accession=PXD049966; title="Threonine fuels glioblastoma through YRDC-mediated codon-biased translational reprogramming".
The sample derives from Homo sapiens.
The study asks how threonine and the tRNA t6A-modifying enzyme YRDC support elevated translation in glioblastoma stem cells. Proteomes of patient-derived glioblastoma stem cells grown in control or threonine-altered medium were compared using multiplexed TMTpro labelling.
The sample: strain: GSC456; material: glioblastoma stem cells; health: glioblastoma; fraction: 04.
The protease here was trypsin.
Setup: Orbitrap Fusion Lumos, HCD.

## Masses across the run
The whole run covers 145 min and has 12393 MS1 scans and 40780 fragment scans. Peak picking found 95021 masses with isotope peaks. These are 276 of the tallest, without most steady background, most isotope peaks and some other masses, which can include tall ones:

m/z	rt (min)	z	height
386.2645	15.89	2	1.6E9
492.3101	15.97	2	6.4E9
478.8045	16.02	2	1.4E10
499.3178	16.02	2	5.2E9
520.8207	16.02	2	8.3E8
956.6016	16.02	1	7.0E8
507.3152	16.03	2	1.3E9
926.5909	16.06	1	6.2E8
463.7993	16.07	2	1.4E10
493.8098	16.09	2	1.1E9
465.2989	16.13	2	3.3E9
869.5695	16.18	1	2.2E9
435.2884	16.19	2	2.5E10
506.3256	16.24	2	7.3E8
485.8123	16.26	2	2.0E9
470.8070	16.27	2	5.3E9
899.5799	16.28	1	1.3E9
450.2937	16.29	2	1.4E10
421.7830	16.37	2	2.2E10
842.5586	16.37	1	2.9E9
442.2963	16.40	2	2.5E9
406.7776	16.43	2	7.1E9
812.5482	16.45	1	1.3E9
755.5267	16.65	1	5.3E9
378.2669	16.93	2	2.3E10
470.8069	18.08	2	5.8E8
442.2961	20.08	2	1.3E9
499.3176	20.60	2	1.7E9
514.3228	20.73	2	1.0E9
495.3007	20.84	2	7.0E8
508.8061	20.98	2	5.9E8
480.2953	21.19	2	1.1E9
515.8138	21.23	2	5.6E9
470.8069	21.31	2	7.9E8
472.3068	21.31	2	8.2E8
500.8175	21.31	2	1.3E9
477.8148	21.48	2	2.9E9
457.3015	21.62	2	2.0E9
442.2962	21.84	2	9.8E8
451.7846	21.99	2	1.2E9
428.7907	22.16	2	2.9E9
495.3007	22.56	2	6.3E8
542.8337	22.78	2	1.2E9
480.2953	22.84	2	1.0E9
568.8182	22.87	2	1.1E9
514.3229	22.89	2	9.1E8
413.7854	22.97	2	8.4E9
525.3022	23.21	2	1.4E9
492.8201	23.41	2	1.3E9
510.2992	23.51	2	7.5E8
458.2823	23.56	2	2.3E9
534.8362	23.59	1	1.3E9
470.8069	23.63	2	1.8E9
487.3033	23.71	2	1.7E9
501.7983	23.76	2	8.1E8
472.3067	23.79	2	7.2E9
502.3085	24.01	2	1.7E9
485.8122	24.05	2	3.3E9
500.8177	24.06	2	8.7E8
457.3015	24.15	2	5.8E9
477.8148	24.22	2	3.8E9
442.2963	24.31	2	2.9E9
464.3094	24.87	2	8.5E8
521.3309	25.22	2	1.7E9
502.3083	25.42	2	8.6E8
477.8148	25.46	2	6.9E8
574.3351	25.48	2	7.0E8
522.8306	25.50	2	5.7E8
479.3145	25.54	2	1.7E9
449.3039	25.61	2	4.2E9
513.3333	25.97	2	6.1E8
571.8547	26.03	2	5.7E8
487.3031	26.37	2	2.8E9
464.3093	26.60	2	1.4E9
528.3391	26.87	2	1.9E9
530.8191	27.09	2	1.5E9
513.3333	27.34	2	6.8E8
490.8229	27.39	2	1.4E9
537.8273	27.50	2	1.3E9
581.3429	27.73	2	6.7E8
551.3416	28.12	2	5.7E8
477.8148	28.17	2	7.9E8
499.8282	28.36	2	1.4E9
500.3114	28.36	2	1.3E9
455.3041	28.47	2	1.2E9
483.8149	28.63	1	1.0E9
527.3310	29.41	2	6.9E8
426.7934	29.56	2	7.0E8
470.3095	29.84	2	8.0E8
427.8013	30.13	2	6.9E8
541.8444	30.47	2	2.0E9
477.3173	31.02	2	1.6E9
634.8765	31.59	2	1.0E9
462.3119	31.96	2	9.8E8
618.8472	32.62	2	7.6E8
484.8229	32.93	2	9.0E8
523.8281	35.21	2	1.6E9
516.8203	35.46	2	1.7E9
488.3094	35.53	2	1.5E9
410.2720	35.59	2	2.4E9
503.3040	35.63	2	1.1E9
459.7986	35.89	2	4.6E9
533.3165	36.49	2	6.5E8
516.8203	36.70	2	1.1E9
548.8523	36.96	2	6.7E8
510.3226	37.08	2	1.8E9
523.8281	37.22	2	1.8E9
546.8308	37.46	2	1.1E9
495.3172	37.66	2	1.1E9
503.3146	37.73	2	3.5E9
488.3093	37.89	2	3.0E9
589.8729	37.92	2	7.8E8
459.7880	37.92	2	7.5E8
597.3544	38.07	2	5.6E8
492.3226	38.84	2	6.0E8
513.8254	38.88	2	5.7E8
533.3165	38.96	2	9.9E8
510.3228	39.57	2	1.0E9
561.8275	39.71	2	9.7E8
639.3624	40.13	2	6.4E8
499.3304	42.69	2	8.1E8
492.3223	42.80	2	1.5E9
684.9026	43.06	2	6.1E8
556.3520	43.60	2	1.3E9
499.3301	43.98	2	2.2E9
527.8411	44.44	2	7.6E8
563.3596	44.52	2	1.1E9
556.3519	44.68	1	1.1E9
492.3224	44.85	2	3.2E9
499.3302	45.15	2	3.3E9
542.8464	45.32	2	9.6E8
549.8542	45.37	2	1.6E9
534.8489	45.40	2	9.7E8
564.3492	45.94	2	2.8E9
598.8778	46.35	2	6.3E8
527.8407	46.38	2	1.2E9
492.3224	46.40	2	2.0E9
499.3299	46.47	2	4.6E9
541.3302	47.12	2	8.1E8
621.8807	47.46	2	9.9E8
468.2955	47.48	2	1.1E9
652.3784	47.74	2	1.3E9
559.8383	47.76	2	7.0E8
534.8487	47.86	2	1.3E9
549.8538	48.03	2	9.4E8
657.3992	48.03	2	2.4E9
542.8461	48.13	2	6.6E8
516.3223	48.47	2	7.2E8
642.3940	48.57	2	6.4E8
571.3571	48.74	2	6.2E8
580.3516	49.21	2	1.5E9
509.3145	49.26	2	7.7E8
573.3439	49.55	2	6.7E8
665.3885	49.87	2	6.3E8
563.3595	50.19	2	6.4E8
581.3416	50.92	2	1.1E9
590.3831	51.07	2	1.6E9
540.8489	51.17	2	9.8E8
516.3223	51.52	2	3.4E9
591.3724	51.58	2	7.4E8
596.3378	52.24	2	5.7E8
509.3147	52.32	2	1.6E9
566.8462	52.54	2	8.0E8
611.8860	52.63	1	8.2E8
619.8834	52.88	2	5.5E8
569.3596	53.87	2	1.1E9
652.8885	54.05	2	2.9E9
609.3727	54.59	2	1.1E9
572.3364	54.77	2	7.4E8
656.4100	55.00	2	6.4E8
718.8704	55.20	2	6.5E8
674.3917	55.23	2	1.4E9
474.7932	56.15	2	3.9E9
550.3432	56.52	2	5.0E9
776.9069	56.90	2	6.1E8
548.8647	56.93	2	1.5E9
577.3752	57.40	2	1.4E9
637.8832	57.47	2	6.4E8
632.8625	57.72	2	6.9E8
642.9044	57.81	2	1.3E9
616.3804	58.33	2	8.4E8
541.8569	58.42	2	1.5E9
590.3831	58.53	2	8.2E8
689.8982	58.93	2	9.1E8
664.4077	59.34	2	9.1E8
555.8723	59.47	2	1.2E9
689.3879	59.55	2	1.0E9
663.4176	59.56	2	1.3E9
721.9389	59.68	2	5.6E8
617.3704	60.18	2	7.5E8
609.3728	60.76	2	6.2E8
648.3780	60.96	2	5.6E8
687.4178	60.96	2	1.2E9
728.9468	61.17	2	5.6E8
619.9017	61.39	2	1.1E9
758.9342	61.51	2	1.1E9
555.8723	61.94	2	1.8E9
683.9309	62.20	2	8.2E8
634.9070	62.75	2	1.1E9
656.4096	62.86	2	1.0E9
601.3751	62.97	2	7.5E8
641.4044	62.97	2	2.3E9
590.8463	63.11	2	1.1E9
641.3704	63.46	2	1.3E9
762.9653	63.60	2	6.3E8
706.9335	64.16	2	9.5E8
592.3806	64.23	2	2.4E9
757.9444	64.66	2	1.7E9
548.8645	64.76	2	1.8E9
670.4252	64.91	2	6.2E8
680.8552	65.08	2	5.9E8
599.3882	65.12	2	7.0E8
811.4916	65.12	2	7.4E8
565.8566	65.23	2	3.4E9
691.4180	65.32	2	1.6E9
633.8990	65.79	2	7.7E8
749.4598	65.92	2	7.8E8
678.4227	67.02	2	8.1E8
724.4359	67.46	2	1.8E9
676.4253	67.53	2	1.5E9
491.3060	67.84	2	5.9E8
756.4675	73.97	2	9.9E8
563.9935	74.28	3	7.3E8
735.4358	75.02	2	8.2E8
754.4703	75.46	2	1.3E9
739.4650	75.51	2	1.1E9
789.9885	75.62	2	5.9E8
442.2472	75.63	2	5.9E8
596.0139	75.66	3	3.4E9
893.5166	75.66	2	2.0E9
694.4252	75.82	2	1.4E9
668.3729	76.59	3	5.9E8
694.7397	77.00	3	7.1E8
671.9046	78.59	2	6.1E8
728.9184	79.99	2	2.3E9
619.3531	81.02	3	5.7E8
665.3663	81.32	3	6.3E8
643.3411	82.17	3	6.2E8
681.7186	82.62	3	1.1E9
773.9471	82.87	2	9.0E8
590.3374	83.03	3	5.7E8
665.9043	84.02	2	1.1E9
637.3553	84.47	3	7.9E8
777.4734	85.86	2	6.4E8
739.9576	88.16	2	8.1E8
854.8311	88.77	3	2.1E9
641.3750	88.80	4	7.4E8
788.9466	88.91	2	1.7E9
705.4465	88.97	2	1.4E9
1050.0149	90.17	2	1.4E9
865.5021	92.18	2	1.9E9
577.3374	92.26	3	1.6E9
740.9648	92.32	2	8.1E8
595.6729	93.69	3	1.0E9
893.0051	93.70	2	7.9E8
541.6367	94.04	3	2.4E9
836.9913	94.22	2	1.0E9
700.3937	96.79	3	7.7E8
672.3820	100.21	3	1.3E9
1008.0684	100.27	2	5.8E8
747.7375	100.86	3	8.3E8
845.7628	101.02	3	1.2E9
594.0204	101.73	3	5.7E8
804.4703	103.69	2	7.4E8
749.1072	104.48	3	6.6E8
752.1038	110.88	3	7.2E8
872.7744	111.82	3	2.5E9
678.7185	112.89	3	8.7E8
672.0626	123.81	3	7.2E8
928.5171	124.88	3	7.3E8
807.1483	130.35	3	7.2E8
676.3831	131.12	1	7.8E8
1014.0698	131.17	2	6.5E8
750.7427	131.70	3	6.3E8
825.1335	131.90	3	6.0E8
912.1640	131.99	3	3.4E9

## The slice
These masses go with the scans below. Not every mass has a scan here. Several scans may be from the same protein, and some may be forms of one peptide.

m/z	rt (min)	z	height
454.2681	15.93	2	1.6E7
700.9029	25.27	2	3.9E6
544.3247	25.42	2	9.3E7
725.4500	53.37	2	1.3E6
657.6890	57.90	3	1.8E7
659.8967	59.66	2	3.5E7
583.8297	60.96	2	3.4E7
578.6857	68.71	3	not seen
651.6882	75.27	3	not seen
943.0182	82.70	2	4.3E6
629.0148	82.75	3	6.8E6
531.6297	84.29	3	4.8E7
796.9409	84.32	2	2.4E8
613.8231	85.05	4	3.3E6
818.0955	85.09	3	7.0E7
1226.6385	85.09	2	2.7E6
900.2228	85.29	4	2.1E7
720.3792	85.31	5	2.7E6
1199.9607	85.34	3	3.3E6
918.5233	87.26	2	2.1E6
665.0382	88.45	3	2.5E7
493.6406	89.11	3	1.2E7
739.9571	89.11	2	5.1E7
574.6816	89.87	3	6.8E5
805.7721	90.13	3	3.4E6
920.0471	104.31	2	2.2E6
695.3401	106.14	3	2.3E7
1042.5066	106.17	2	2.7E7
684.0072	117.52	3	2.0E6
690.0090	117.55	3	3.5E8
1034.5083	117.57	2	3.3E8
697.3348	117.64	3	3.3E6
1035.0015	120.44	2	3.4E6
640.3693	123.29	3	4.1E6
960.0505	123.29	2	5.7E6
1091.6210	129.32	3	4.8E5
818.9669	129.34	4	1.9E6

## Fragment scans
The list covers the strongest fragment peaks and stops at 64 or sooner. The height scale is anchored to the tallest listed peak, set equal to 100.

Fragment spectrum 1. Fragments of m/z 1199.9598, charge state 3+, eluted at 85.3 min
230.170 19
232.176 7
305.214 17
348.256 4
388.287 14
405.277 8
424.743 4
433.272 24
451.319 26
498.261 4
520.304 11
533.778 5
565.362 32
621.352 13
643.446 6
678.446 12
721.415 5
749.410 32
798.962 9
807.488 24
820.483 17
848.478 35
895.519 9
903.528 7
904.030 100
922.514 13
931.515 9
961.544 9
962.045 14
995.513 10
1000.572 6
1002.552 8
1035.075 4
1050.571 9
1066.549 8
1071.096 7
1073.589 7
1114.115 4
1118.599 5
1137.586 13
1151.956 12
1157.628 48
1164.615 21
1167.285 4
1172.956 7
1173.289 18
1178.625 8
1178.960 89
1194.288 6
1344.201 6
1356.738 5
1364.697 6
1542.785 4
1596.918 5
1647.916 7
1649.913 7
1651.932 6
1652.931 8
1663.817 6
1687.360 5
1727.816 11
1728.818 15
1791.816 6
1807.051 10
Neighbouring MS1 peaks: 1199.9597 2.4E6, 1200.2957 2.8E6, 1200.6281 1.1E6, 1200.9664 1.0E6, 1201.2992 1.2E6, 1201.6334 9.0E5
Interpreted peaks:
m/z 305.214: cleaved tag
m/z 405.277: a1
m/z 433.272: b1
m/z 451.319: y1
m/z 520.304: b2
m/z 565.362: y2
m/z 621.352: b3
m/z 643.446: internal PLK[TMTpro]
m/z 678.446: y3
m/z 721.415: a4
m/z 749.410: b4
m/z 798.962: y8++
m/z 807.488: y4
m/z 820.483: a5
m/z 848.478: b5
m/z 895.519: y10-NH3++
m/z 904.030: y10++
m/z 922.514: y5
m/z 931.515: b6-CH4SO
m/z 961.544: y11++
m/z 962.045: y11++ isotope
m/z 995.513: b6
m/z 1000.572: internal PLK[TMTpro]NQD
m/z 1002.552: b7-CH4SO
m/z 1035.075: y12++
m/z 1050.571: y6
m/z 1066.549: b7
m/z 1073.589: b8-CH4SO
m/z 1114.115: y14++
m/z 1137.586: b8
m/z 1164.615: y7
m/z 1178.625: y15-H2O++
m/z 1194.288: precursor-NH3+++
m/z 1596.918: y8
m/z 1727.816: b14-CH4SO
m/z 1728.818: b14-CH4SO isotope
m/z 1791.816: b14
m/z 1807.051: y10
Best match: [TMTpro]-QSTQVM[Oxidation]AASM[Oxidation]SAFDPLK[TMTpro]NQDEINK[TMTpro], probability 99%
From: Protein TFG (TFG, Q92734)

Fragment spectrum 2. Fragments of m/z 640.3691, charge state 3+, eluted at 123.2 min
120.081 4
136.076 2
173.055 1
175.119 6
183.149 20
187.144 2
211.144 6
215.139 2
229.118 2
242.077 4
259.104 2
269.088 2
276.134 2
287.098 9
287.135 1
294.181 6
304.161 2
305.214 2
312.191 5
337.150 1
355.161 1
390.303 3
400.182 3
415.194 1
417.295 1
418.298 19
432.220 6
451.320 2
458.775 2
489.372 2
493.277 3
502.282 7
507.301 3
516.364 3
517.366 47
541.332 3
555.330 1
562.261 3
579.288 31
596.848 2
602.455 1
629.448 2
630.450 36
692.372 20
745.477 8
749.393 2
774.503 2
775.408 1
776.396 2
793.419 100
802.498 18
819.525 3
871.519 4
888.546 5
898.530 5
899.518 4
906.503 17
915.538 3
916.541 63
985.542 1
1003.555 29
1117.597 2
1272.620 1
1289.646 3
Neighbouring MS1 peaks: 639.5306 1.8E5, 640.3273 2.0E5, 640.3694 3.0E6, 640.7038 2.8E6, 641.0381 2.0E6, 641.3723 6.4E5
Interpreted peaks:
m/z 120.081: F immonium
m/z 173.055: internal N[Deamidated]G
m/z 175.119: y1
m/z 183.149: internal PI-CO
m/z 187.144: internal IT-CO
m/z 211.144: internal PI
m/z 215.139: internal IT
m/z 229.118: internal IN[Deamidated]
m/z 276.134: internal FQ
m/z 287.098: internal N[Deamidated]GN
m/z 287.135: y2-NH3
m/z 294.181: internal PIT-H2O
m/z 304.161: y2
m/z 305.214: cleaved tag
m/z 312.191: internal PIT
m/z 390.303: a1
m/z 400.182: internal IN[Deamidated]GN
m/z 415.194: y3-NH3
m/z 418.298: b1
m/z 432.220: y3
m/z 489.372: a2
m/z 493.277: y8-H2O++
m/z 502.282: y8++
m/z 517.366: b2
m/z 562.261: y4-NH3
m/z 579.288: y4
m/z 602.455: a3
m/z 630.450: b3
m/z 692.372: y5
m/z 745.477: b4
m/z 774.503: a5
m/z 775.408: y6-H2O
m/z 776.396: y6-NH3
m/z 793.419: y6
m/z 802.498: b5
m/z 888.546: a6
m/z 898.530: b6-H2O
m/z 899.518: b6-NH3
m/z 906.503: y7
m/z 916.541: b6
m/z 985.542: y8-H2O
m/z 1003.555: y8
m/z 1117.597: y9
m/z 1272.620: y11-NH3
m/z 1289.646: y11
Best match: [TMTpro]-LVIN[Deamidated]GNPITIFQER, probability 99%
From: Glyceraldehyde-3-phosphate dehydrogenase (GAPDH, P04406)

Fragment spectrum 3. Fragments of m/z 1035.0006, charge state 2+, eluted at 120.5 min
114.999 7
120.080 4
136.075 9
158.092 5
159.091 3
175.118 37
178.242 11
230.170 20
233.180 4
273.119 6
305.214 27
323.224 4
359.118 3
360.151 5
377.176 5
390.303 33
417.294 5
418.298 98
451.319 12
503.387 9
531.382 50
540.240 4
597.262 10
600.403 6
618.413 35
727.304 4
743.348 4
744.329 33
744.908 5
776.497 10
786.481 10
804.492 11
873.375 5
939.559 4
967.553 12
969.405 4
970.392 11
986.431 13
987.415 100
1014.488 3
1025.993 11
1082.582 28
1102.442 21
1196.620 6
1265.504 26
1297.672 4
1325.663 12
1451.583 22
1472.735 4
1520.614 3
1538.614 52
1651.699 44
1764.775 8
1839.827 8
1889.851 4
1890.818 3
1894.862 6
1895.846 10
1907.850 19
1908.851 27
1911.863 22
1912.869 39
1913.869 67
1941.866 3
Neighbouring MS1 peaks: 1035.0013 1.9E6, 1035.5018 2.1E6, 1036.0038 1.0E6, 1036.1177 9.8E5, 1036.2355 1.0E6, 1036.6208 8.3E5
Interpreted peaks:
m/z 120.080: F immonium
m/z 136.075: Y immonium
m/z 158.092: y1-NH3
m/z 159.091: W immonium
m/z 175.118: y1
m/z 273.119: y2-NH3
m/z 305.214: cleaved tag
m/z 359.118: internal DNE
m/z 360.151: y3-NH3
m/z 377.176: y3
m/z 390.303: a1
m/z 418.298: b1
m/z 503.387: a2
m/z 531.382: b2
m/z 540.240: y4
m/z 597.262: y5
m/z 600.403: b3-H2O
m/z 618.413: b3
m/z 727.304: y6-NH3
m/z 744.329: y6
m/z 776.497: a4
m/z 786.481: b4-H2O
m/z 804.492: b4
m/z 873.375: y7
m/z 939.559: a5
m/z 967.553: b5
m/z 969.405: y8-H2O
m/z 970.392: y8-NH3
m/z 987.415: y8
m/z 1025.993: precursor-H2O++
m/z 1082.582: b6
m/z 1102.442: y9
m/z 1196.620: b7
m/z 1265.504: y10
m/z 1297.672: a8
m/z 1325.663: b8
m/z 1451.583: y11
m/z 1472.735: b9
m/z 1520.614: y12-H2O
m/z 1538.614: y12
m/z 1651.699: y13
m/z 1894.862: b13
Best match: [TMTpro]-LISWYDNEFGYSN[Deamidated]R, probability 99%
From: Glyceraldehyde-3-phosphate dehydrogenase (GAPDH, P04406)

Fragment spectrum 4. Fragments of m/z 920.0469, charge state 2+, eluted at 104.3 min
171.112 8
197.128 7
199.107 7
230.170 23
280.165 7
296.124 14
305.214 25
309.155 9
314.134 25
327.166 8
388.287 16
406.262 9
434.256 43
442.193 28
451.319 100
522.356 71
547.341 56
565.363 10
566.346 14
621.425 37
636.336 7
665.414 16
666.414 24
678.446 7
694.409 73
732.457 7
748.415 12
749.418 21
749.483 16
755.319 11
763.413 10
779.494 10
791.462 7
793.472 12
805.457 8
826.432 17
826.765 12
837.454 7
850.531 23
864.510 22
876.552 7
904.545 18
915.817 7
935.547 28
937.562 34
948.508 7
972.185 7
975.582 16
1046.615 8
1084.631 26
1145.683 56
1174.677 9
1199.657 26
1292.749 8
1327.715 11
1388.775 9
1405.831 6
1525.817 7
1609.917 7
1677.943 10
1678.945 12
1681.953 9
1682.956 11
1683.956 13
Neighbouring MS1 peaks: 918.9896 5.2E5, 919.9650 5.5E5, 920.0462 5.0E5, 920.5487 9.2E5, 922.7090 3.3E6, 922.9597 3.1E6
Interpreted peaks:
m/z 305.214: cleaved tag
m/z 406.262: a1
m/z 434.256: b1
m/z 451.319: y1
m/z 547.341: b2
m/z 566.346: y2
m/z 665.414: y3
m/z 666.414: a3
m/z 694.409: b3
m/z 791.462: b4
m/z 793.472: y4
m/z 864.510: y5
m/z 876.552: a5
m/z 904.545: b5
m/z 935.547: y6
m/z 975.582: b6
m/z 1046.615: b7
m/z 1145.683: y8
m/z 1174.677: b8
m/z 1292.749: y9
m/z 1388.775: b10
m/z 1405.831: y10
Best match: [TMTpro]-ELFPIAAQVDK[TMTpro], probability 99%
From: Short-chain specific acyl-CoA dehydrogenase, mitochondrial (ACADS, P16219)

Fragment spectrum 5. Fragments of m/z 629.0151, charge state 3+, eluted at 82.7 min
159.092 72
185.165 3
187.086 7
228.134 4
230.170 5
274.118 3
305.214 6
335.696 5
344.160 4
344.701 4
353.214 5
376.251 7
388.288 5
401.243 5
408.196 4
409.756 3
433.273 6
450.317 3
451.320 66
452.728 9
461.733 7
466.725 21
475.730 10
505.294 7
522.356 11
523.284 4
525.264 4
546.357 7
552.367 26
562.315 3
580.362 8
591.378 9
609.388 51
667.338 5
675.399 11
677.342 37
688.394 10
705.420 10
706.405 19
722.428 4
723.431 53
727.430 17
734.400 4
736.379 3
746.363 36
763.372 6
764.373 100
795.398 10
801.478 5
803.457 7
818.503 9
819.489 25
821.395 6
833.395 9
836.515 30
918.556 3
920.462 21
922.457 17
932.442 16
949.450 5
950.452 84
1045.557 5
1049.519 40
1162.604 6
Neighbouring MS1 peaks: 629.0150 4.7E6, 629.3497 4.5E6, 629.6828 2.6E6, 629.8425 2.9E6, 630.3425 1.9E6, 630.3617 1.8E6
Interpreted peaks:
m/z 159.092: W immonium
m/z 228.134: internal LN
m/z 274.118: internal SW
m/z 305.214: cleaved tag
m/z 353.214: y4-H2O++
m/z 376.251: b1
m/z 409.756: y5-H2O++
m/z 451.320: y1
m/z 505.294: b2
m/z 552.367: y2
m/z 562.315: b3
m/z 591.378: y3-H2O
m/z 609.388: y3
m/z 677.342: b4
m/z 705.420: y4-H2O
m/z 706.405: y4-NH3
m/z 723.431: y4
m/z 736.379: a5
m/z 746.363: b5-H2O
m/z 764.373: b5
m/z 818.503: y5-H2O
m/z 819.489: y5-NH3
m/z 836.515: y5
m/z 918.556: y6-NH3
m/z 922.457: a6
m/z 932.442: b6-H2O
m/z 950.452: b6
m/z 1049.519: b7
m/z 1162.604: b8
Best match: [TMTpro]-AEGDSWVLNGTK[TMTpro], probability 99%
From: Short-chain specific acyl-CoA dehydrogenase, mitochondrial (ACADS, P16219)

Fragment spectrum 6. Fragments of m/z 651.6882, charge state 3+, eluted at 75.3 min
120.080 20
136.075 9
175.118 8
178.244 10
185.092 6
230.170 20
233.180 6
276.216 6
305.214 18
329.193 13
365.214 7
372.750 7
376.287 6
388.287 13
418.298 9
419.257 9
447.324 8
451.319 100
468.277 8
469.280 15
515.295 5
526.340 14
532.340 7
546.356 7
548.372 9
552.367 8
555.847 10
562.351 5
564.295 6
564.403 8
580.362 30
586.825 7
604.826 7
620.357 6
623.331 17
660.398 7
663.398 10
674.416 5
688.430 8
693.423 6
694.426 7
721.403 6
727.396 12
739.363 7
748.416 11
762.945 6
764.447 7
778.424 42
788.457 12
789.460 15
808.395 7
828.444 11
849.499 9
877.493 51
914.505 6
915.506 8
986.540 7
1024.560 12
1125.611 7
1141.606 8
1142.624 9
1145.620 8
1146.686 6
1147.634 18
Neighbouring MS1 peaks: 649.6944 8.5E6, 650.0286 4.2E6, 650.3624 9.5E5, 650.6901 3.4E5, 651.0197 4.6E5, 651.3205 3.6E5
Interpreted peaks:
m/z 120.080: F immonium
m/z 305.214: cleaved tag
m/z 376.287: a1
m/z 451.319: y1
m/z 562.351: y2-H2O
m/z 580.362: y2
m/z 620.357: b3
m/z 663.398: y3-CH4SO
m/z 721.403: b4
m/z 727.396: y3
m/z 764.447: y4-CH4SO
m/z 778.424: b5
m/z 828.444: y4
m/z 849.499: a6
m/z 877.493: b6
m/z 1024.560: b7
m/z 1125.611: b8
Best match: [TMTpro]-VESTGVFTTM[Oxidation]EK[TMTpro], probability 99%
From: Glyceraldehyde-3-phosphate dehydrogenase (GAPDH, P04406)

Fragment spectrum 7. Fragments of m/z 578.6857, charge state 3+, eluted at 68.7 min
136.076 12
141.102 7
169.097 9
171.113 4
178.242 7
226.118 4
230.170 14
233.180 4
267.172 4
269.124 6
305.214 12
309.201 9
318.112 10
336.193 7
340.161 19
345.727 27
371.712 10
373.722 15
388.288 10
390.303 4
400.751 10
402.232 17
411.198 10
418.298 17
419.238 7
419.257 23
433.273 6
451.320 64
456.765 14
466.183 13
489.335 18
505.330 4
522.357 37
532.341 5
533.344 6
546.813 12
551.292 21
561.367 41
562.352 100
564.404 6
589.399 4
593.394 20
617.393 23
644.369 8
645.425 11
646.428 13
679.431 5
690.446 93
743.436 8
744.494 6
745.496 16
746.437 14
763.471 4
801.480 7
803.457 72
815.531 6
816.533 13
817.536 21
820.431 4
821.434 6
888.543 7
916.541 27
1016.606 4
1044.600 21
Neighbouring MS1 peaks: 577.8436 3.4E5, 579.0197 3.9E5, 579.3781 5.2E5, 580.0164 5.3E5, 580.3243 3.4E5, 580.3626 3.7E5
Interpreted peaks:
m/z 141.102: internal PA-CO
m/z 169.097: internal PA
m/z 171.113: internal GL
m/z 226.118: internal QP
m/z 305.214: cleaved tag
m/z 345.727: y4++
m/z 390.303: a1
m/z 418.298: b1
m/z 451.320: y1
m/z 489.335: b2
m/z 505.330: y2-NH3
m/z 522.357: y2
m/z 589.399: a3
m/z 593.394: y3
m/z 617.393: b3
m/z 690.446: y4
m/z 746.437: b4
m/z 801.480: y5-NH3
m/z 803.457: b5
m/z 888.543: a6
m/z 916.541: b6
m/z 1016.606: a7
m/z 1044.600: b7
Best match: [TMTpro]-LAQEGLQPAAK[TMTpro], probability 99%
From: Nesprin-3 (SYNE3, Q6ZMZ3)

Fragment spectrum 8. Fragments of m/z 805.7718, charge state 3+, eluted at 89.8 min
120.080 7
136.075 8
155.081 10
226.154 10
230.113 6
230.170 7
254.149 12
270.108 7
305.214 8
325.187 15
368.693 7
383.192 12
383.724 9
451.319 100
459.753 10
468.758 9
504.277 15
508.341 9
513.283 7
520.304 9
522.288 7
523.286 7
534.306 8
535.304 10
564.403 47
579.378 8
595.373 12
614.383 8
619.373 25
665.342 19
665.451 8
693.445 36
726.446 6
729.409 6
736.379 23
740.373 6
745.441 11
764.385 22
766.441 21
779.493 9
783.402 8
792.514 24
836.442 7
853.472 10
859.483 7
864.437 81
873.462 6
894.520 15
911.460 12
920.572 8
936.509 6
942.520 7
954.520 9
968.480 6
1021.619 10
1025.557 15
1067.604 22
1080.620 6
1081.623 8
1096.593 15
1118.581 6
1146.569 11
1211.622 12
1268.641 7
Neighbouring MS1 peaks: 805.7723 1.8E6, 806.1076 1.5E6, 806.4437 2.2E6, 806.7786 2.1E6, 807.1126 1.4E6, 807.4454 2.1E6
Interpreted peaks:
m/z 120.080: F immonium
m/z 230.113: internal SAA
m/z 254.149: internal PGV
m/z 305.214: cleaved tag
m/z 325.187: internal PGVA
m/z 451.319: y1
m/z 564.403: y2
m/z 665.342: b4
m/z 665.451: y3
m/z 736.379: b5
m/z 779.493: y4
m/z 836.442: a6
m/z 864.437: b6
m/z 894.520: y5
m/z 1080.620: y7
m/z 1081.623: y7 isotope
Best match: [TMTpro]-DSSAAQPGVAFSVDNTIK[TMTpro], probability 99%
From: Leucine-rich repeat protein SHOC-2 (SHOC2, Q9UQ13)
Probably mixed in: [TMTpro]-TEPINTTYSYTDFQK[TMTpro] (3+), giving b2 535.304, y2 579.378, y3 726.446, b4 745.441, b5 859.483, y5 942.520

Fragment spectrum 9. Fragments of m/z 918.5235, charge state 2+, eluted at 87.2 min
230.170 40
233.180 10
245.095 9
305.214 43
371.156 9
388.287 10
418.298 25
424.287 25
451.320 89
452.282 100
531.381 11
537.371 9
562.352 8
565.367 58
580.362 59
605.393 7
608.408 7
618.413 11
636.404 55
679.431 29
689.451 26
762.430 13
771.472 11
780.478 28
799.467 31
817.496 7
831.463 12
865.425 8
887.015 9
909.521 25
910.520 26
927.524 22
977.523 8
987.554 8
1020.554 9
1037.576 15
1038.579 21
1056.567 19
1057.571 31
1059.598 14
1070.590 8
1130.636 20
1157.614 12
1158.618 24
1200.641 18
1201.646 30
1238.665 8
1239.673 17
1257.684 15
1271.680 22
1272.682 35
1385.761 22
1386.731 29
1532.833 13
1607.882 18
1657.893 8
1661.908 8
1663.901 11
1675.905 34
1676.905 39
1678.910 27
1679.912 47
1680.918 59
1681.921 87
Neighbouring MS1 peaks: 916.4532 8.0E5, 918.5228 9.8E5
Interpreted peaks:
m/z 305.214: cleaved tag
m/z 424.287: a1
m/z 451.320: y1
m/z 452.282: b1
m/z 537.371: a2
m/z 562.352: y2-H2O
m/z 565.367: b2
m/z 580.362: y2
m/z 608.408: a3
m/z 636.404: b3
m/z 679.431: y3
m/z 771.472: a4
m/z 780.478: y4
m/z 799.467: b4
m/z 909.521: y5
m/z 910.520: y5 isotope
m/z 927.524: b5
m/z 1020.554: y6-NH3
m/z 1037.576: y6
m/z 1056.567: b6
m/z 1157.614: b7
m/z 1200.641: y7
m/z 1238.665: b8-H2O
m/z 1271.680: y8
Best match: [TMTpro]-FIAYQETVEK[TMTpro], probability 99%
From: HEAT repeat-containing protein 3 (HEATR3, Q7Z4Q2)

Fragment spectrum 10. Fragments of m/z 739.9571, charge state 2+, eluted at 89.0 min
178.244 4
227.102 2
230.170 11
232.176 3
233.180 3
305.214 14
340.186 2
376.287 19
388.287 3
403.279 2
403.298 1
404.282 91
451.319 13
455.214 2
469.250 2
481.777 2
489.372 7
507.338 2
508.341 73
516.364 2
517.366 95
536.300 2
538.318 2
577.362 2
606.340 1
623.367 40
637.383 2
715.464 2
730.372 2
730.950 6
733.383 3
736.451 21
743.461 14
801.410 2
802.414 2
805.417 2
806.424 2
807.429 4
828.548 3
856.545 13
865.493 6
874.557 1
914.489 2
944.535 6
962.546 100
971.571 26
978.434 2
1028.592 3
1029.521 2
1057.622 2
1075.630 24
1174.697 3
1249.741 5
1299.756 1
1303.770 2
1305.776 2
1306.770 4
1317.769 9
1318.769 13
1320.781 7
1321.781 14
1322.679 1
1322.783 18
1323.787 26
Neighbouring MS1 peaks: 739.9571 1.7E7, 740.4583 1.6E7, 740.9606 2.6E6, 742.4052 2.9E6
Interpreted peaks:
m/z 227.102: internal PE
m/z 305.214: cleaved tag
m/z 340.186: internal IPE
m/z 376.287: a1
m/z 404.282: b1
m/z 451.319: y1
m/z 455.214: internal PELN[Deamidated]
m/z 481.777: y6++
m/z 489.372: a2
m/z 508.341: y2
m/z 517.366: b2
m/z 538.318: y7++
m/z 606.340: y3-NH3
m/z 623.367: y3
m/z 715.464: a4
m/z 730.950: precursor-H2O++
m/z 736.451: y4
m/z 743.461: b4
m/z 828.548: a5
m/z 856.545: b5
m/z 865.493: y5
m/z 944.535: y6-H2O
m/z 962.546: y6
m/z 971.571: b6
m/z 1028.592: b7
m/z 1057.622: y7-H2O
m/z 1075.630: y7
Best match: [TMTpro]-VIPELN[Deamidated]GK[TMTpro], probability 99%
From: Glyceraldehyde-3-phosphate dehydrogenase (GAPDH, P04406)

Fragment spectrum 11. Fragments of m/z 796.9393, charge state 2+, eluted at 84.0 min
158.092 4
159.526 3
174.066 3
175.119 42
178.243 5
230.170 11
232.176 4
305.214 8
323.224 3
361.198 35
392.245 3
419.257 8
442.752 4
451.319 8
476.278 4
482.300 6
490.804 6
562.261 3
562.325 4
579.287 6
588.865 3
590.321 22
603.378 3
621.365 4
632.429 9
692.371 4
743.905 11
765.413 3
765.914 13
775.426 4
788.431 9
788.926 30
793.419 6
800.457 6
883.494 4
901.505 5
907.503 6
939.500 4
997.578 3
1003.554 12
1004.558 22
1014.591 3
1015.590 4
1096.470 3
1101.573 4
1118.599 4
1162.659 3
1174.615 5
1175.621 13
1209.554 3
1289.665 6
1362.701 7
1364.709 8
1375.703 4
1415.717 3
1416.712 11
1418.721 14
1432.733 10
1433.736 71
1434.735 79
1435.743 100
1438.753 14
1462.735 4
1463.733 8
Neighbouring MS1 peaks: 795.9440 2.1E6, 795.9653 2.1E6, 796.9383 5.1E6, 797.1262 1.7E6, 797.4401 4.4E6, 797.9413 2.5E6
Against scan 2, this peptide measures about 326.22 Da lighter. Shared peaks include that scan's y1, y4, y5, y6 and y8. Shifted by that mass: scan 2's b4 to 419.257 (b1 here), b5 to 476.278 (b2 here), b6 to 590.321 (b3 here).
Interpreted peaks:
m/z 158.092: y1-NH3
m/z 175.119: y1
m/z 305.214: cleaved tag
m/z 419.257: b1
m/z 476.278: b2
m/z 562.261: y4-NH3
m/z 562.325: a3
m/z 579.287: y4
m/z 590.321: b3
m/z 692.371: y5
m/z 788.431: precursor-NH3++
m/z 793.419: y6
m/z 800.457: b5
m/z 883.494: b6-H2O
m/z 901.505: b6
m/z 1003.554: y8
m/z 1014.591: b7
m/z 1015.590: b7 isotope
m/z 1174.615: y10
Best match: [TMTpro]-NGNPITIFQER, probability 99%
From: Glyceraldehyde-3-phosphate dehydrogenase (GAPDH, P04406)

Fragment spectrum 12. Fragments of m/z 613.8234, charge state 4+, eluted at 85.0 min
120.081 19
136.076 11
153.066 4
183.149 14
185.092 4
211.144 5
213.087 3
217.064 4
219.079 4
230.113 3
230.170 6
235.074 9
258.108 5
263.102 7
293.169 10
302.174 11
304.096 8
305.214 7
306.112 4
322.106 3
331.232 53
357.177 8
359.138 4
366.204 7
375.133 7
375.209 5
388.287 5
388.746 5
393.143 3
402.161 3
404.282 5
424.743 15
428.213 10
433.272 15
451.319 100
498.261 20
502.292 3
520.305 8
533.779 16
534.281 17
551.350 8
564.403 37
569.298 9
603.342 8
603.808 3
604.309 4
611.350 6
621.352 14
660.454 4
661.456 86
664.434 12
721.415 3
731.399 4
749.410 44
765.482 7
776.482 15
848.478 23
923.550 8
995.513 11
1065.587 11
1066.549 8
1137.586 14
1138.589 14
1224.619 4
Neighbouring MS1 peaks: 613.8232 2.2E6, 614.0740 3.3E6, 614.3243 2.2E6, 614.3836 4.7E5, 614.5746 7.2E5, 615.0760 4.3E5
Compared with scan 1, the neutral mass is about 1145.59 Da lighter. The peaks in common include scan 1's b2, b3, b4, b5, b6, b7, b8 and y1. Moved by the same mass, divided by the ion's charge: scan 1's y10 to 661.456 (y3 here), y10++ to 331.232 (y3++ here), y11++ to 388.746 (y4++ here).
Interpreted peaks:
m/z 120.081: F immonium
m/z 183.149: internal PL-CO
m/z 185.092: internal DP-CO
m/z 211.144: internal PL
m/z 213.087: internal DP
m/z 217.064: internal SM[Oxidation]-H2O
m/z 219.079: internal M[Oxidation]A
m/z 230.113: internal TQ
m/z 235.074: internal SM[Oxidation]
m/z 263.102: internal FD
m/z 304.096: internal SM[Oxidation]S-H2O
m/z 305.214: cleaved tag
m/z 306.112: internal ASM[Oxidation]
m/z 322.106: internal SM[Oxidation]S
m/z 331.232: y3++
m/z 388.746: y4++
m/z 393.143: internal ASM[Oxidation]S
m/z 433.272: b1
m/z 451.319: y1
m/z 502.292: b2-H2O
m/z 520.305: b2
m/z 564.403: y2
m/z 603.342: b3-H2O
m/z 621.352: b3
m/z 661.456: y3
m/z 721.415: a4
m/z 731.399: b4-H2O
m/z 749.410: b4
m/z 776.482: y4
m/z 848.478: b5
m/z 923.550: y5
m/z 995.513: b6
m/z 1066.549: b7
m/z 1137.586: b8
m/z 1138.589: b8 isotope
m/z 1224.619: b9
Best match: [TMTpro]-QSTQVM[Oxidation]AASM[Oxidation]SAFDPLK[TMTpro], probability 99%
From: Protein TFG (TFG, Q92734)

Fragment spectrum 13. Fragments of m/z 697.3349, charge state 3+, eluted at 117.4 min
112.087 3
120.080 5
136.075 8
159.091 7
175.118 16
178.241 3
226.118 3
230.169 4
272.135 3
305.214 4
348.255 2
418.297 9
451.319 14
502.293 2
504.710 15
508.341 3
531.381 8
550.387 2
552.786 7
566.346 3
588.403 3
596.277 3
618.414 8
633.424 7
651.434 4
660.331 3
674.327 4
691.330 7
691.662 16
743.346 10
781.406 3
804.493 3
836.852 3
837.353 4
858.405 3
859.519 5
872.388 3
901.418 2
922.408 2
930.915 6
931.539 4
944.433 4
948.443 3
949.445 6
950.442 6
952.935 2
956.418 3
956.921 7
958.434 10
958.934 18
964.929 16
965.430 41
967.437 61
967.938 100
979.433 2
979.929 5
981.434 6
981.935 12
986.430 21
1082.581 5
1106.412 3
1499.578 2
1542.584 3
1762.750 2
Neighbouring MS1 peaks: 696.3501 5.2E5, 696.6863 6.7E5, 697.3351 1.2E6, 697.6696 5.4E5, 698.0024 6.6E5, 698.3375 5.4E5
Relative to scan 3, this peptide measures about 21.00 Da heavier. Recurring here: that scan's b1, b2, b3, b4 and y1.
Interpreted peaks:
m/z 112.087: R-NH3 immonium
m/z 120.080: F immonium
m/z 136.075: Y immonium
m/z 159.091: W immonium
m/z 175.118: y1
m/z 272.135: y2-NH3
m/z 305.214: cleaved tag
m/z 418.297: b1
m/z 531.381: b2
m/z 596.277: y5
m/z 618.414: b3
m/z 691.330: precursor-H2O+++
m/z 691.662: precursor-NH3+++
m/z 743.346: y6
m/z 804.493: b4
m/z 836.852: y13++
m/z 837.353: y13++ isotope
m/z 872.388: y7
m/z 986.430: y8
m/z 1106.412: y9-NH3
m/z 1542.584: y12-NH3
Best match: [TMTpro]-LISWYDNEFGYSNR with a sodium ion in place of a proton (+21.982 Da); the site is not settled, probability 90%
From: Glyceraldehyde-3-phosphate dehydrogenase (GAPDH, P04406)

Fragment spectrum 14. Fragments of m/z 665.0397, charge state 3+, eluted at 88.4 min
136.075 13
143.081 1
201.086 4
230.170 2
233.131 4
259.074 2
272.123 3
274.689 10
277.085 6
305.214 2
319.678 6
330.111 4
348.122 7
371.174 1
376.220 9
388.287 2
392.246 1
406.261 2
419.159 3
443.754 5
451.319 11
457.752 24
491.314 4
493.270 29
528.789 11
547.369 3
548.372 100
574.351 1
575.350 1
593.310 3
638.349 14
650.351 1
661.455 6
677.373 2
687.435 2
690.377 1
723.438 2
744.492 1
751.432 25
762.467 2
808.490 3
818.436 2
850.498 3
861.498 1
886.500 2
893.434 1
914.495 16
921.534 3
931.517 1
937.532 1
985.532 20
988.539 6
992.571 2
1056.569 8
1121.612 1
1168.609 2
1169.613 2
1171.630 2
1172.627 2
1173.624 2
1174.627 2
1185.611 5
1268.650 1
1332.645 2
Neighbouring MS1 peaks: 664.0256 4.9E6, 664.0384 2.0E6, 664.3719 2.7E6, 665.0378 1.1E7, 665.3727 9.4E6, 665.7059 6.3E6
Interpreted peaks:
m/z 136.075: Y immonium
m/z 143.081: internal AA
m/z 201.086: internal AE
m/z 259.074: internal EM[Oxidation]-H2O
m/z 272.123: internal AAE
m/z 274.689: y2++
m/z 277.085: internal EM[Oxidation]
m/z 305.214: cleaved tag
m/z 330.111: internal AEM[Oxidation]-H2O
m/z 348.122: internal AEM[Oxidation]
m/z 392.246: b1
m/z 419.159: internal AAEM[Oxidation]
m/z 451.319: y1
m/z 491.314: b2
m/z 548.372: y2
m/z 574.351: b3-CH4SO
m/z 638.349: b3
m/z 661.455: y3
m/z 687.435: b4-CH4SO
m/z 723.438: a4
m/z 744.492: y4-CH4SO
m/z 751.432: b4
m/z 808.490: y4
m/z 850.498: b5-CH4SO
m/z 886.500: a5
m/z 914.495: b5
m/z 921.534: b6-CH4SO
m/z 937.532: y5
m/z 985.532: b6
m/z 992.571: b7-CH4SO
m/z 1056.569: b7
m/z 1121.612: b8-CH4SO
m/z 1185.611: b8
m/z 1268.650: b9-CH4SO
m/z 1332.645: b9
Best match: [TMTpro]-SVM[Oxidation]LYAAEM[Oxidation]IPK[TMTpro], probability 99%
From: Signal recognition particle 19 kDa protein (SRP19, P09132)

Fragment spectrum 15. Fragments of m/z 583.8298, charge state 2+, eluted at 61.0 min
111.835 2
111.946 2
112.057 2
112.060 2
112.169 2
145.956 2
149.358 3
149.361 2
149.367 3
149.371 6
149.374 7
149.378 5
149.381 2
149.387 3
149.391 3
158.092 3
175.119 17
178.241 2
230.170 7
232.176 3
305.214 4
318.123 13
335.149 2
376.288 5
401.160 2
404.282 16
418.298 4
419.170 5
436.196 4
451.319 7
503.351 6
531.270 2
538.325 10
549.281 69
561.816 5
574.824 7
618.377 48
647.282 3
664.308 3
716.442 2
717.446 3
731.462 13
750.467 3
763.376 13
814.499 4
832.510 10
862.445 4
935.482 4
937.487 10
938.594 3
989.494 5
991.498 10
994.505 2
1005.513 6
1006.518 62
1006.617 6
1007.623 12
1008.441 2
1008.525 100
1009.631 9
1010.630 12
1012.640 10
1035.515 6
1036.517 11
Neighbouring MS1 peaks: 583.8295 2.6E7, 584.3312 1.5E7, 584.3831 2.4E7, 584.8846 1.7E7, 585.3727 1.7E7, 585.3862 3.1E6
Interpreted peaks:
m/z 158.092: y1-NH3
m/z 175.119: y1
m/z 305.214: cleaved tag
m/z 318.123: y2-NH3
m/z 335.149: y2
m/z 376.288: a1
m/z 404.282: b1
m/z 419.170: y3-NH3
m/z 436.196: y3
m/z 503.351: b2
m/z 531.270: y4-H2O
m/z 549.281: y4
m/z 574.824: precursor-H2O++
m/z 618.377: b3
m/z 647.282: y5-NH3
m/z 664.308: y5
m/z 731.462: b4
m/z 763.376: y6
m/z 814.499: b5-H2O
m/z 832.510: b5
Best match: [TMTpro]-VVDLTC[Carbamidomethyl]R, probability 99%
From: Glyceraldehyde-3-phosphate dehydrogenase (GAPDH, P04406) (or a close relative)

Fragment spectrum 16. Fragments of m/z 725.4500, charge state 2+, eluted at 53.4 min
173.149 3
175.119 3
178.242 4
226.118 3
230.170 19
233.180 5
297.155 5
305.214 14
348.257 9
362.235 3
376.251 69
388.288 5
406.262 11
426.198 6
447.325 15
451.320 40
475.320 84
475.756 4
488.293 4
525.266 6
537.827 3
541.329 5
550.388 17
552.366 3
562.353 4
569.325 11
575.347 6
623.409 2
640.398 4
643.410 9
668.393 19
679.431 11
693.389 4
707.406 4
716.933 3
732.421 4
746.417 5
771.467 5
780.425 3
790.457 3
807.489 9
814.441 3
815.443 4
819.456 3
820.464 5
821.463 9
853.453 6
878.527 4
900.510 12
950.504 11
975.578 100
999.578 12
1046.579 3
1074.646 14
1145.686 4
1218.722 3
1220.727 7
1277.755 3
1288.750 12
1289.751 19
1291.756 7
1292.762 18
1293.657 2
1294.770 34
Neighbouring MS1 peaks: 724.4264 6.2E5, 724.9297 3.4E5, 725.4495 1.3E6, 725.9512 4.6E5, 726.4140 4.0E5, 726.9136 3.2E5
Interpreted peaks:
m/z 297.155: internal PAQ
m/z 305.214: cleaved tag
m/z 348.257: a1
m/z 376.251: b1
m/z 426.198: internal PAQE
m/z 447.325: a2
m/z 451.320: y1
m/z 475.320: b2
m/z 488.293: y6++
m/z 525.266: internal PAQEV
m/z 537.827: y7++
m/z 550.388: y2
m/z 643.410: b4
m/z 679.431: y3
m/z 716.933: precursor-NH3++
m/z 771.467: b5
m/z 790.457: y4-NH3
m/z 807.489: y4
m/z 878.527: y5
m/z 900.510: b6
m/z 975.578: y6
m/z 999.578: b7
m/z 1074.646: y7
Best match: [TMTpro]-AVPAQEVK[TMTpro], probability 99%
From: Nuclear receptor coactivator 6 (NCOA6, Q14686)

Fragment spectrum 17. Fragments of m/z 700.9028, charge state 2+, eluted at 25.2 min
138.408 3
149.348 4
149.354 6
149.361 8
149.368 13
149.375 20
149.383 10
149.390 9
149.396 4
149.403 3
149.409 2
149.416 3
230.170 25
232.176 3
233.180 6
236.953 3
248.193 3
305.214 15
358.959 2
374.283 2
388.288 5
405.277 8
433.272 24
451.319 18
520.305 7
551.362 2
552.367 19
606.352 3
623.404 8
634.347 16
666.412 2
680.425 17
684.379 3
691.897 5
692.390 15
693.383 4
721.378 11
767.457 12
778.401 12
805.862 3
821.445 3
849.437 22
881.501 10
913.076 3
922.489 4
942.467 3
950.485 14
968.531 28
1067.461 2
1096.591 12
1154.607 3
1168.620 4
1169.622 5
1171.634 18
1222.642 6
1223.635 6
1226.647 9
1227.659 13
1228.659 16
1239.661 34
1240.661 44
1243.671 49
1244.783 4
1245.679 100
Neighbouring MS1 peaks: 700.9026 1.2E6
Interpreted peaks:
m/z 305.214: cleaved tag
m/z 405.277: a1
m/z 433.272: b1
m/z 451.319: y1
m/z 520.305: b2
m/z 552.367: y2
m/z 606.352: a3
m/z 623.404: y3
m/z 634.347: b3
m/z 680.425: y4
m/z 691.897: precursor-H2O++
m/z 692.390: precursor-NH3++
m/z 693.383: a4
m/z 721.378: b4
m/z 767.457: y5
m/z 778.401: b5
m/z 821.445: a6
m/z 849.437: b6
m/z 881.501: y6
m/z 922.489: a7
m/z 950.485: b7
m/z 968.531: y7
Best match: [TMTpro]-QSNSGATK[TMTpro], probability 99%
From: Nuclear receptor coactivator 6 (NCOA6, Q14686)

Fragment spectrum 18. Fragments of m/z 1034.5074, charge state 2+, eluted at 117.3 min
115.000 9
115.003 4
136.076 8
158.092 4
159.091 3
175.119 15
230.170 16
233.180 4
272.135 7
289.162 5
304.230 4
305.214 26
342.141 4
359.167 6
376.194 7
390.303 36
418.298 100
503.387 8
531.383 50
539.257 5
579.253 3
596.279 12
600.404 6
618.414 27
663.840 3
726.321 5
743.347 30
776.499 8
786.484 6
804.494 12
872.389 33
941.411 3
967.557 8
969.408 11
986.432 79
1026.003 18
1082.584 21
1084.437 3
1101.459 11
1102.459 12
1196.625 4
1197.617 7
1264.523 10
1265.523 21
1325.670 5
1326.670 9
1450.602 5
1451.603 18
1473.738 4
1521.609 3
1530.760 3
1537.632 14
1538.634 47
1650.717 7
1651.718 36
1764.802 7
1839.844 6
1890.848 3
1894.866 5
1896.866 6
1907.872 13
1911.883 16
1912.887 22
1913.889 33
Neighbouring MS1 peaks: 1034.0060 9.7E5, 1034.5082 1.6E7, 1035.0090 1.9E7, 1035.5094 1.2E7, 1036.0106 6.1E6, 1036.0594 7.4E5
Compared with scan 3, this peptide measures about 0.99 Da lighter. Shared peaks include that scan's b2, b3, b4, b5, b6, b7, b8 and y1. Shifted by that mass: scan 3's y3 to 376.194, y4 to 539.257, y5 to 596.279, y6 to 743.347, y7 to 872.389.
Interpreted peaks:
m/z 136.076: Y immonium
m/z 158.092: y1-NH3
m/z 159.091: W immonium
m/z 175.119: y1
m/z 272.135: y2-NH3
m/z 289.162: y2
m/z 305.214: cleaved tag
m/z 359.167: y3-NH3
m/z 376.194: y3
m/z 390.303: a1
m/z 418.298: b1
m/z 503.387: a2
m/z 531.383: b2
m/z 539.257: y4
m/z 579.253: y5-NH3
m/z 596.279: y5
m/z 600.404: b3-H2O
m/z 618.414: b3
m/z 726.321: y6-NH3
m/z 743.347: y6
m/z 776.499: a4
m/z 786.484: b4-H2O
m/z 804.494: b4
m/z 872.389: y7
m/z 967.557: b5
m/z 969.408: y8-NH3
m/z 986.432: y8
m/z 1026.003: precursor-NH3++
m/z 1082.584: b6
m/z 1084.437: y9-NH3
m/z 1101.459: y9
m/z 1102.459: y9 isotope
m/z 1196.625: b7
m/z 1264.523: y10
m/z 1325.670: b8
m/z 1450.602: y11
m/z 1537.632: y12
m/z 1650.717: y13
Best match: [TMTpro]-LISWYDNEFGYSNR, probability 99%
From: Glyceraldehyde-3-phosphate dehydrogenase (GAPDH, P04406)

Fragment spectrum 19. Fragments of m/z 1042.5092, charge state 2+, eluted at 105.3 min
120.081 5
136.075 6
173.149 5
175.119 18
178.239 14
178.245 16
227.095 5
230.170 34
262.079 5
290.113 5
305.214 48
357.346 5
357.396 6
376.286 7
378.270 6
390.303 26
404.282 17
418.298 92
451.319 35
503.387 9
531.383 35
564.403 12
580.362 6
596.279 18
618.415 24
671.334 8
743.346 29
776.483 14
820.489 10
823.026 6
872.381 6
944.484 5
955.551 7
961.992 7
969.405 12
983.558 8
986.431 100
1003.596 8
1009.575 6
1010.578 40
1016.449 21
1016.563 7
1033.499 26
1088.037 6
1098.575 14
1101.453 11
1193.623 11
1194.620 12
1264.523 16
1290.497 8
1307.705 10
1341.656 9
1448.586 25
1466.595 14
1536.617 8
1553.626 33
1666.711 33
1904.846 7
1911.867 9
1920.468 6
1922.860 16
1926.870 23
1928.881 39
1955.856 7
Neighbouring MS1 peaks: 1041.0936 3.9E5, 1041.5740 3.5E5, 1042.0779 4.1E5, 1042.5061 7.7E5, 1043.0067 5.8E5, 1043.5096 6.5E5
Compared with scan 18, this peptide measures about 16.00 Da heavier. Recurring here: that scan's b3, y1, y5, y6, y7, y8, y9 and y10. Moved by the same mass: scan 18's b4 to 820.489, b5 to 983.558, b6 to 1098.575, b8 to 1341.656, y11 to 1466.595.
Interpreted peaks:
m/z 120.081: F immonium
m/z 136.075: Y immonium
m/z 175.119: y1
m/z 290.113: internal SW[Oxidation]
m/z 305.214: cleaved tag
m/z 390.303: a1
m/z 418.298: b1
m/z 503.387: a2
m/z 531.383: b2
m/z 596.279: y5
m/z 618.415: b3
m/z 743.346: y6
m/z 820.489: b4
m/z 872.381: y7
m/z 955.551: a5
m/z 969.405: y8-NH3
m/z 983.558: b5
m/z 986.431: y8
m/z 1033.499: precursor-H2O++
m/z 1098.575: b6
m/z 1101.453: y9
m/z 1194.620: b7-H2O
m/z 1264.523: y10
m/z 1341.656: b8
m/z 1448.586: y11-H2O
m/z 1466.595: y11
m/z 1553.626: y12
m/z 1666.711: y13
Best match: [TMTpro]-LISW[Oxidation]YDNEFGYSNR, probability 90%
From: Glyceraldehyde-3-phosphate dehydrogenase (GAPDH, P04406)

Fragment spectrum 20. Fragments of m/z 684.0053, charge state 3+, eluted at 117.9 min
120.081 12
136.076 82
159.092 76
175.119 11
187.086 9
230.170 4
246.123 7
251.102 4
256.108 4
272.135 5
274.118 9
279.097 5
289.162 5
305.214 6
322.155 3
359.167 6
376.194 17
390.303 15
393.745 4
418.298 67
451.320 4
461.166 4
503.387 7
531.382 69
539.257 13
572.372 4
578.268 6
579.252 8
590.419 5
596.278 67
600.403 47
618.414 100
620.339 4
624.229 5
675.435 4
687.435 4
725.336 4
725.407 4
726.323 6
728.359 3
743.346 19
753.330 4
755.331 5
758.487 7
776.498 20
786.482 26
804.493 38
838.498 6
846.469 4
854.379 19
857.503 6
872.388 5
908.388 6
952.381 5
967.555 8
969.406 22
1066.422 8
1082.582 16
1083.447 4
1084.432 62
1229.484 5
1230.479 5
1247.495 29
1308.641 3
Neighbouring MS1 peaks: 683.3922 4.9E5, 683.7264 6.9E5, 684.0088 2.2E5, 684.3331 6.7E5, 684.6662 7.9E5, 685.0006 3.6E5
Interpreted peaks: none
Best match: not identified

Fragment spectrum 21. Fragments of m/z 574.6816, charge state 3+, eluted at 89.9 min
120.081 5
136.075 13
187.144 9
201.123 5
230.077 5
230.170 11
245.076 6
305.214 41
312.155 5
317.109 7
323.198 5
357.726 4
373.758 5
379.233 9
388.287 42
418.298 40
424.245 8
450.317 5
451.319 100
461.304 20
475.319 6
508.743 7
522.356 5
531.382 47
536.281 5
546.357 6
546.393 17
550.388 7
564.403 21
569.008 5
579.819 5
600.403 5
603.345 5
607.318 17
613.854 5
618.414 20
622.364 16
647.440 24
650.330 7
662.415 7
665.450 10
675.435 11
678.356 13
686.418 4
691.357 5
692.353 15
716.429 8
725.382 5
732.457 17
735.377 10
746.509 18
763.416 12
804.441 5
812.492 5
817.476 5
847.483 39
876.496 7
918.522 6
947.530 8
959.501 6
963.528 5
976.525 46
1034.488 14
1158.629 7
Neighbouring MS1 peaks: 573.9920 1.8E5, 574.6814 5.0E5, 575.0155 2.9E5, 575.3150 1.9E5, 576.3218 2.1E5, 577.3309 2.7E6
Interpreted peaks:
m/z 201.123: internal LS
m/z 230.077: internal ND
m/z 245.076: internal DE
m/z 305.214: cleaved tag
m/z 312.155: internal EVT[Dehydrated]
m/z 317.109: internal SND
m/z 373.758: y4++
m/z 418.298: b1
m/z 451.319: y1
m/z 531.382: b2
m/z 546.393: y2-H2O
m/z 564.403: y2
m/z 569.008: precursor-NH3+++
m/z 600.403: b3-H2O
m/z 618.414: b3
m/z 647.440: y3
m/z 732.457: b4
m/z 746.509: y4
m/z 847.483: b5
m/z 959.501: b6-NH3
m/z 976.525: b6
m/z 1158.629: b8
Best match: [TMTpro]-LLSNDEVT[Dehydrated]IK[TMTpro], probability 85%
From: Protein TFG (TFG, Q92734)

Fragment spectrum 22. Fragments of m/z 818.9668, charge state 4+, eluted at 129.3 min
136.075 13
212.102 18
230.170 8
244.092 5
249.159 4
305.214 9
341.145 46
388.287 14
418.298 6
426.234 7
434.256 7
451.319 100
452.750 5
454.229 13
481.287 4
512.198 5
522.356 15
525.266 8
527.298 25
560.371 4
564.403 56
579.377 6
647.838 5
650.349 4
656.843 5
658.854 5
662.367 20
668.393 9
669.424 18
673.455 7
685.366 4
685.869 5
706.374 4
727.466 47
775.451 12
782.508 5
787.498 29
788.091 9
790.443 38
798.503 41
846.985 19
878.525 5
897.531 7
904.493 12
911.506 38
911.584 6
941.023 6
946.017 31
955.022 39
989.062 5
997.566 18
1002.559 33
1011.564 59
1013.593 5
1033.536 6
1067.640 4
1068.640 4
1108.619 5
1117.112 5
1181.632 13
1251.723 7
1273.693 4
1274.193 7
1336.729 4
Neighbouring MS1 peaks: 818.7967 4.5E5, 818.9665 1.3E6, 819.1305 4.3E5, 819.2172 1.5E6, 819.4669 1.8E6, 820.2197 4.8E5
Interpreted peaks:
m/z 136.075: Y immonium
m/z 212.102: internal PN
m/z 244.092: internal EN
m/z 305.214: cleaved tag
m/z 341.145: internal PNE
m/z 434.256: b1
m/z 451.319: y1
m/z 454.229: internal LPNE
m/z 525.266: internal PNEIA
m/z 564.403: y2
m/z 662.367: b3
m/z 727.466: y3
m/z 775.451: b4
m/z 790.443: b8++
m/z 798.503: y4
m/z 846.985: b9++
m/z 904.493: b5
m/z 911.506: b10++
m/z 911.584: y5
m/z 946.017: b11-H2O++
m/z 955.022: b11++
m/z 1002.559: b12-H2O++
m/z 1011.564: b12++
m/z 1033.536: b6
m/z 1117.112: b14++
m/z 1181.632: b15++
m/z 1251.723: y8
m/z 1273.693: b17++
m/z 1274.193: b17++ isotope
Best match: [TMTpro]-ELDLEENK[TMTpro]LESLPNEIAYLK[TMTpro], probability 99%
From: Leucine-rich repeat protein SHOC-2 (SHOC2, Q9UQ13)

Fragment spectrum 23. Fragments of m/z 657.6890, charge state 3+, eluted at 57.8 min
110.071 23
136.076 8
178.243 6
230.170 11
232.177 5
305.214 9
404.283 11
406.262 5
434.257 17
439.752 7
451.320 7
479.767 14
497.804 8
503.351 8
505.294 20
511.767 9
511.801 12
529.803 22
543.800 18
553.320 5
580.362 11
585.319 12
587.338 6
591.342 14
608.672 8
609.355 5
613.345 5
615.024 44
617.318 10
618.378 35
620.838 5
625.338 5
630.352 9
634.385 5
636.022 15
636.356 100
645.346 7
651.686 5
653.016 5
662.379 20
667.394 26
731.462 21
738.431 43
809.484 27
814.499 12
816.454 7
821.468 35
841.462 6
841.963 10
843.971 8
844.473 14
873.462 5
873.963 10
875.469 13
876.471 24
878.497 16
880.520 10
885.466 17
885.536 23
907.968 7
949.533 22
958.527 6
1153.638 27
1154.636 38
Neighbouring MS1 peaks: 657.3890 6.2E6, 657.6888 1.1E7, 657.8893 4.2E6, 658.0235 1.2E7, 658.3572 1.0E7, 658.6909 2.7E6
Interpreted peaks:
m/z 110.071: H immonium
m/z 305.214: cleaved tag
m/z 404.283: b1
m/z 479.767: y6-CH4SO++
m/z 503.351: b2
m/z 511.767: y6++
m/z 543.800: b7++
m/z 580.362: y2
m/z 617.318: b8++
m/z 618.378: b3
m/z 636.356: precursor-CH4SO+++
m/z 651.686: precursor-H2O+++
m/z 667.394: y3
m/z 731.462: b4
m/z 738.431: y4
m/z 814.499: b5-CH4SO
m/z 821.468: y5-CH4SO
m/z 878.497: b5
m/z 885.466: y5
m/z 885.536: b6-CH4SO
m/z 949.533: b6
m/z 958.527: y6-CH4SO
Best match: [TMTpro]-VVDLM[Oxidation]AHM[Oxidation]ASK[TMTpro]E, probability 99%
From: Glyceraldehyde-3-phosphate dehydrogenase (GAPDH, P04406)

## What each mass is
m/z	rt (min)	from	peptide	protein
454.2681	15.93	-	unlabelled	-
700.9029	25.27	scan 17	[TMTpro]-QSNSGATK[TMTpro]	NCOA6
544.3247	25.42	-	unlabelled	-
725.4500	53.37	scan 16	[TMTpro]-AVPAQEVK[TMTpro]	NCOA6
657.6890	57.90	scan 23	[TMTpro]-VVDLM[Oxidation]AHM[Oxidation]ASK[TMTpro]E	GAPDH
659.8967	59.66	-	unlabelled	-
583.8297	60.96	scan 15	[TMTpro]-VVDLTC[Carbamidomethyl]R	GAPDH (or a close relative)
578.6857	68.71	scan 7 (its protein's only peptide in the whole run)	[TMTpro]-LAQEGLQPAAK[TMTpro]	SYNE3 (rests on one peptide)
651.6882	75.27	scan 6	[TMTpro]-VESTGVFTTM[Oxidation]EK[TMTpro]	GAPDH
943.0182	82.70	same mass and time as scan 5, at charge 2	[TMTpro]-AEGDSWVLNGTK[TMTpro]	ACADS
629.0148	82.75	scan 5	[TMTpro]-AEGDSWVLNGTK[TMTpro]	ACADS
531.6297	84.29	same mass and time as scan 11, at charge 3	[TMTpro]-NGNPITIFQER	GAPDH
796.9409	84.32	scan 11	[TMTpro]-NGNPITIFQER	GAPDH
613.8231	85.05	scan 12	[TMTpro]-QSTQVM[Oxidation]AASM[Oxidation]SAFDPLK[TMTpro]	TFG
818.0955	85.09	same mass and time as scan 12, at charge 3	[TMTpro]-QSTQVM[Oxidation]AASM[Oxidation]SAFDPLK[TMTpro]	TFG
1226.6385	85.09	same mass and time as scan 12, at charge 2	[TMTpro]-QSTQVM[Oxidation]AASM[Oxidation]SAFDPLK[TMTpro]	TFG
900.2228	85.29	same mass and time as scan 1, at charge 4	[TMTpro]-QSTQVM[Oxidation]AASM[Oxidation]SAFDPLK[TMTpro]NQDEINK[TMTpro]	TFG
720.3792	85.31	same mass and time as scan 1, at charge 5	[TMTpro]-QSTQVM[Oxidation]AASM[Oxidation]SAFDPLK[TMTpro]NQDEINK[TMTpro]	TFG
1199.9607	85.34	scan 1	[TMTpro]-QSTQVM[Oxidation]AASM[Oxidation]SAFDPLK[TMTpro]NQDEINK[TMTpro]	TFG
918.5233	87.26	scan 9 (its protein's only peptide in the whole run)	[TMTpro]-FIAYQETVEK[TMTpro]	HEATR3 (rests on one peptide)
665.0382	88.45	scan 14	[TMTpro]-SVM[Oxidation]LYAAEM[Oxidation]IPK[TMTpro]	SRP19
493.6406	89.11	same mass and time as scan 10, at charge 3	[TMTpro]-VIPELN[Deamidated]GK[TMTpro]	GAPDH
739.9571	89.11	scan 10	[TMTpro]-VIPELN[Deamidated]GK[TMTpro]	GAPDH
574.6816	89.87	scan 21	[TMTpro]-LLSNDEVT[Dehydrated]IK[TMTpro]	TFG
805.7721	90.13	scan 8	[TMTpro]-DSSAAQPGVAFSVDNTIK[TMTpro]	SHOC2
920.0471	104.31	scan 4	[TMTpro]-ELFPIAAQVDK[TMTpro]	ACADS
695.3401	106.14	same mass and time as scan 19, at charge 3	[TMTpro]-LISW[Oxidation]YDNEFGYSNR	GAPDH
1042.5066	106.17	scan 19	[TMTpro]-LISW[Oxidation]YDNEFGYSNR	GAPDH
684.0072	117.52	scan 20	unlabelled	-
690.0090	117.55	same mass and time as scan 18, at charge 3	[TMTpro]-LISWYDNEFGYSNR	GAPDH
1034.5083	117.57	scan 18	[TMTpro]-LISWYDNEFGYSNR	GAPDH
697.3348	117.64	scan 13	[TMTpro]-LISWYDNEFGYSNR with a sodium ion in place of a proton (+21.982 Da) (unlocalised)	GAPDH
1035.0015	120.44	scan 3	[TMTpro]-LISWYDNEFGYSN[Deamidated]R	GAPDH
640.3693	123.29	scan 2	[TMTpro]-LVIN[Deamidated]GNPITIFQER	GAPDH
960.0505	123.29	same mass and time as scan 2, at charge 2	[TMTpro]-LVIN[Deamidated]GNPITIFQER	GAPDH
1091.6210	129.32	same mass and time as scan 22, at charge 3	[TMTpro]-ELDLEENK[TMTpro]LESLPNEIAYLK[TMTpro]	SHOC2
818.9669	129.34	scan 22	[TMTpro]-ELDLEENK[TMTpro]LESLPNEIAYLK[TMTpro]	SHOC2

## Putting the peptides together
- Scans 1, 12 and 21: 3 peptides of Protein TFG (TFG, Q92734). These scans cover residues 48-57 and 156-179 of its 400 residues.
- Scans 2, 3, 6, 10, 11, 13, 15, 18, 19 and 23: 7 peptides of Glyceraldehyde-3-phosphate dehydrogenase (GAPDH, P04406). These scans cover residues 67-80, 96-107, 220-227, 242-248 and 310-335 of its 335 residues. 1 of the peptides could also come from a close relative.
- Scans 4 and 5: 2 peptides of Short-chain specific acyl-CoA dehydrogenase, mitochondrial (ACADS, P16219). These scans cover residues 52-62 and 172-183 of its 412 residues.
- Scans 8 and 22: 2 peptides of Leucine-rich repeat protein SHOC-2 (SHOC2, Q9UQ13). These scans cover residues 56-73 and 452-471 of its 582 residues.
- Scans 16 and 17: 2 peptides of Nuclear receptor coactivator 6 (NCOA6, Q14686). These scans cover residues 1315-1322 and 1443-1450 of its 2063 residues.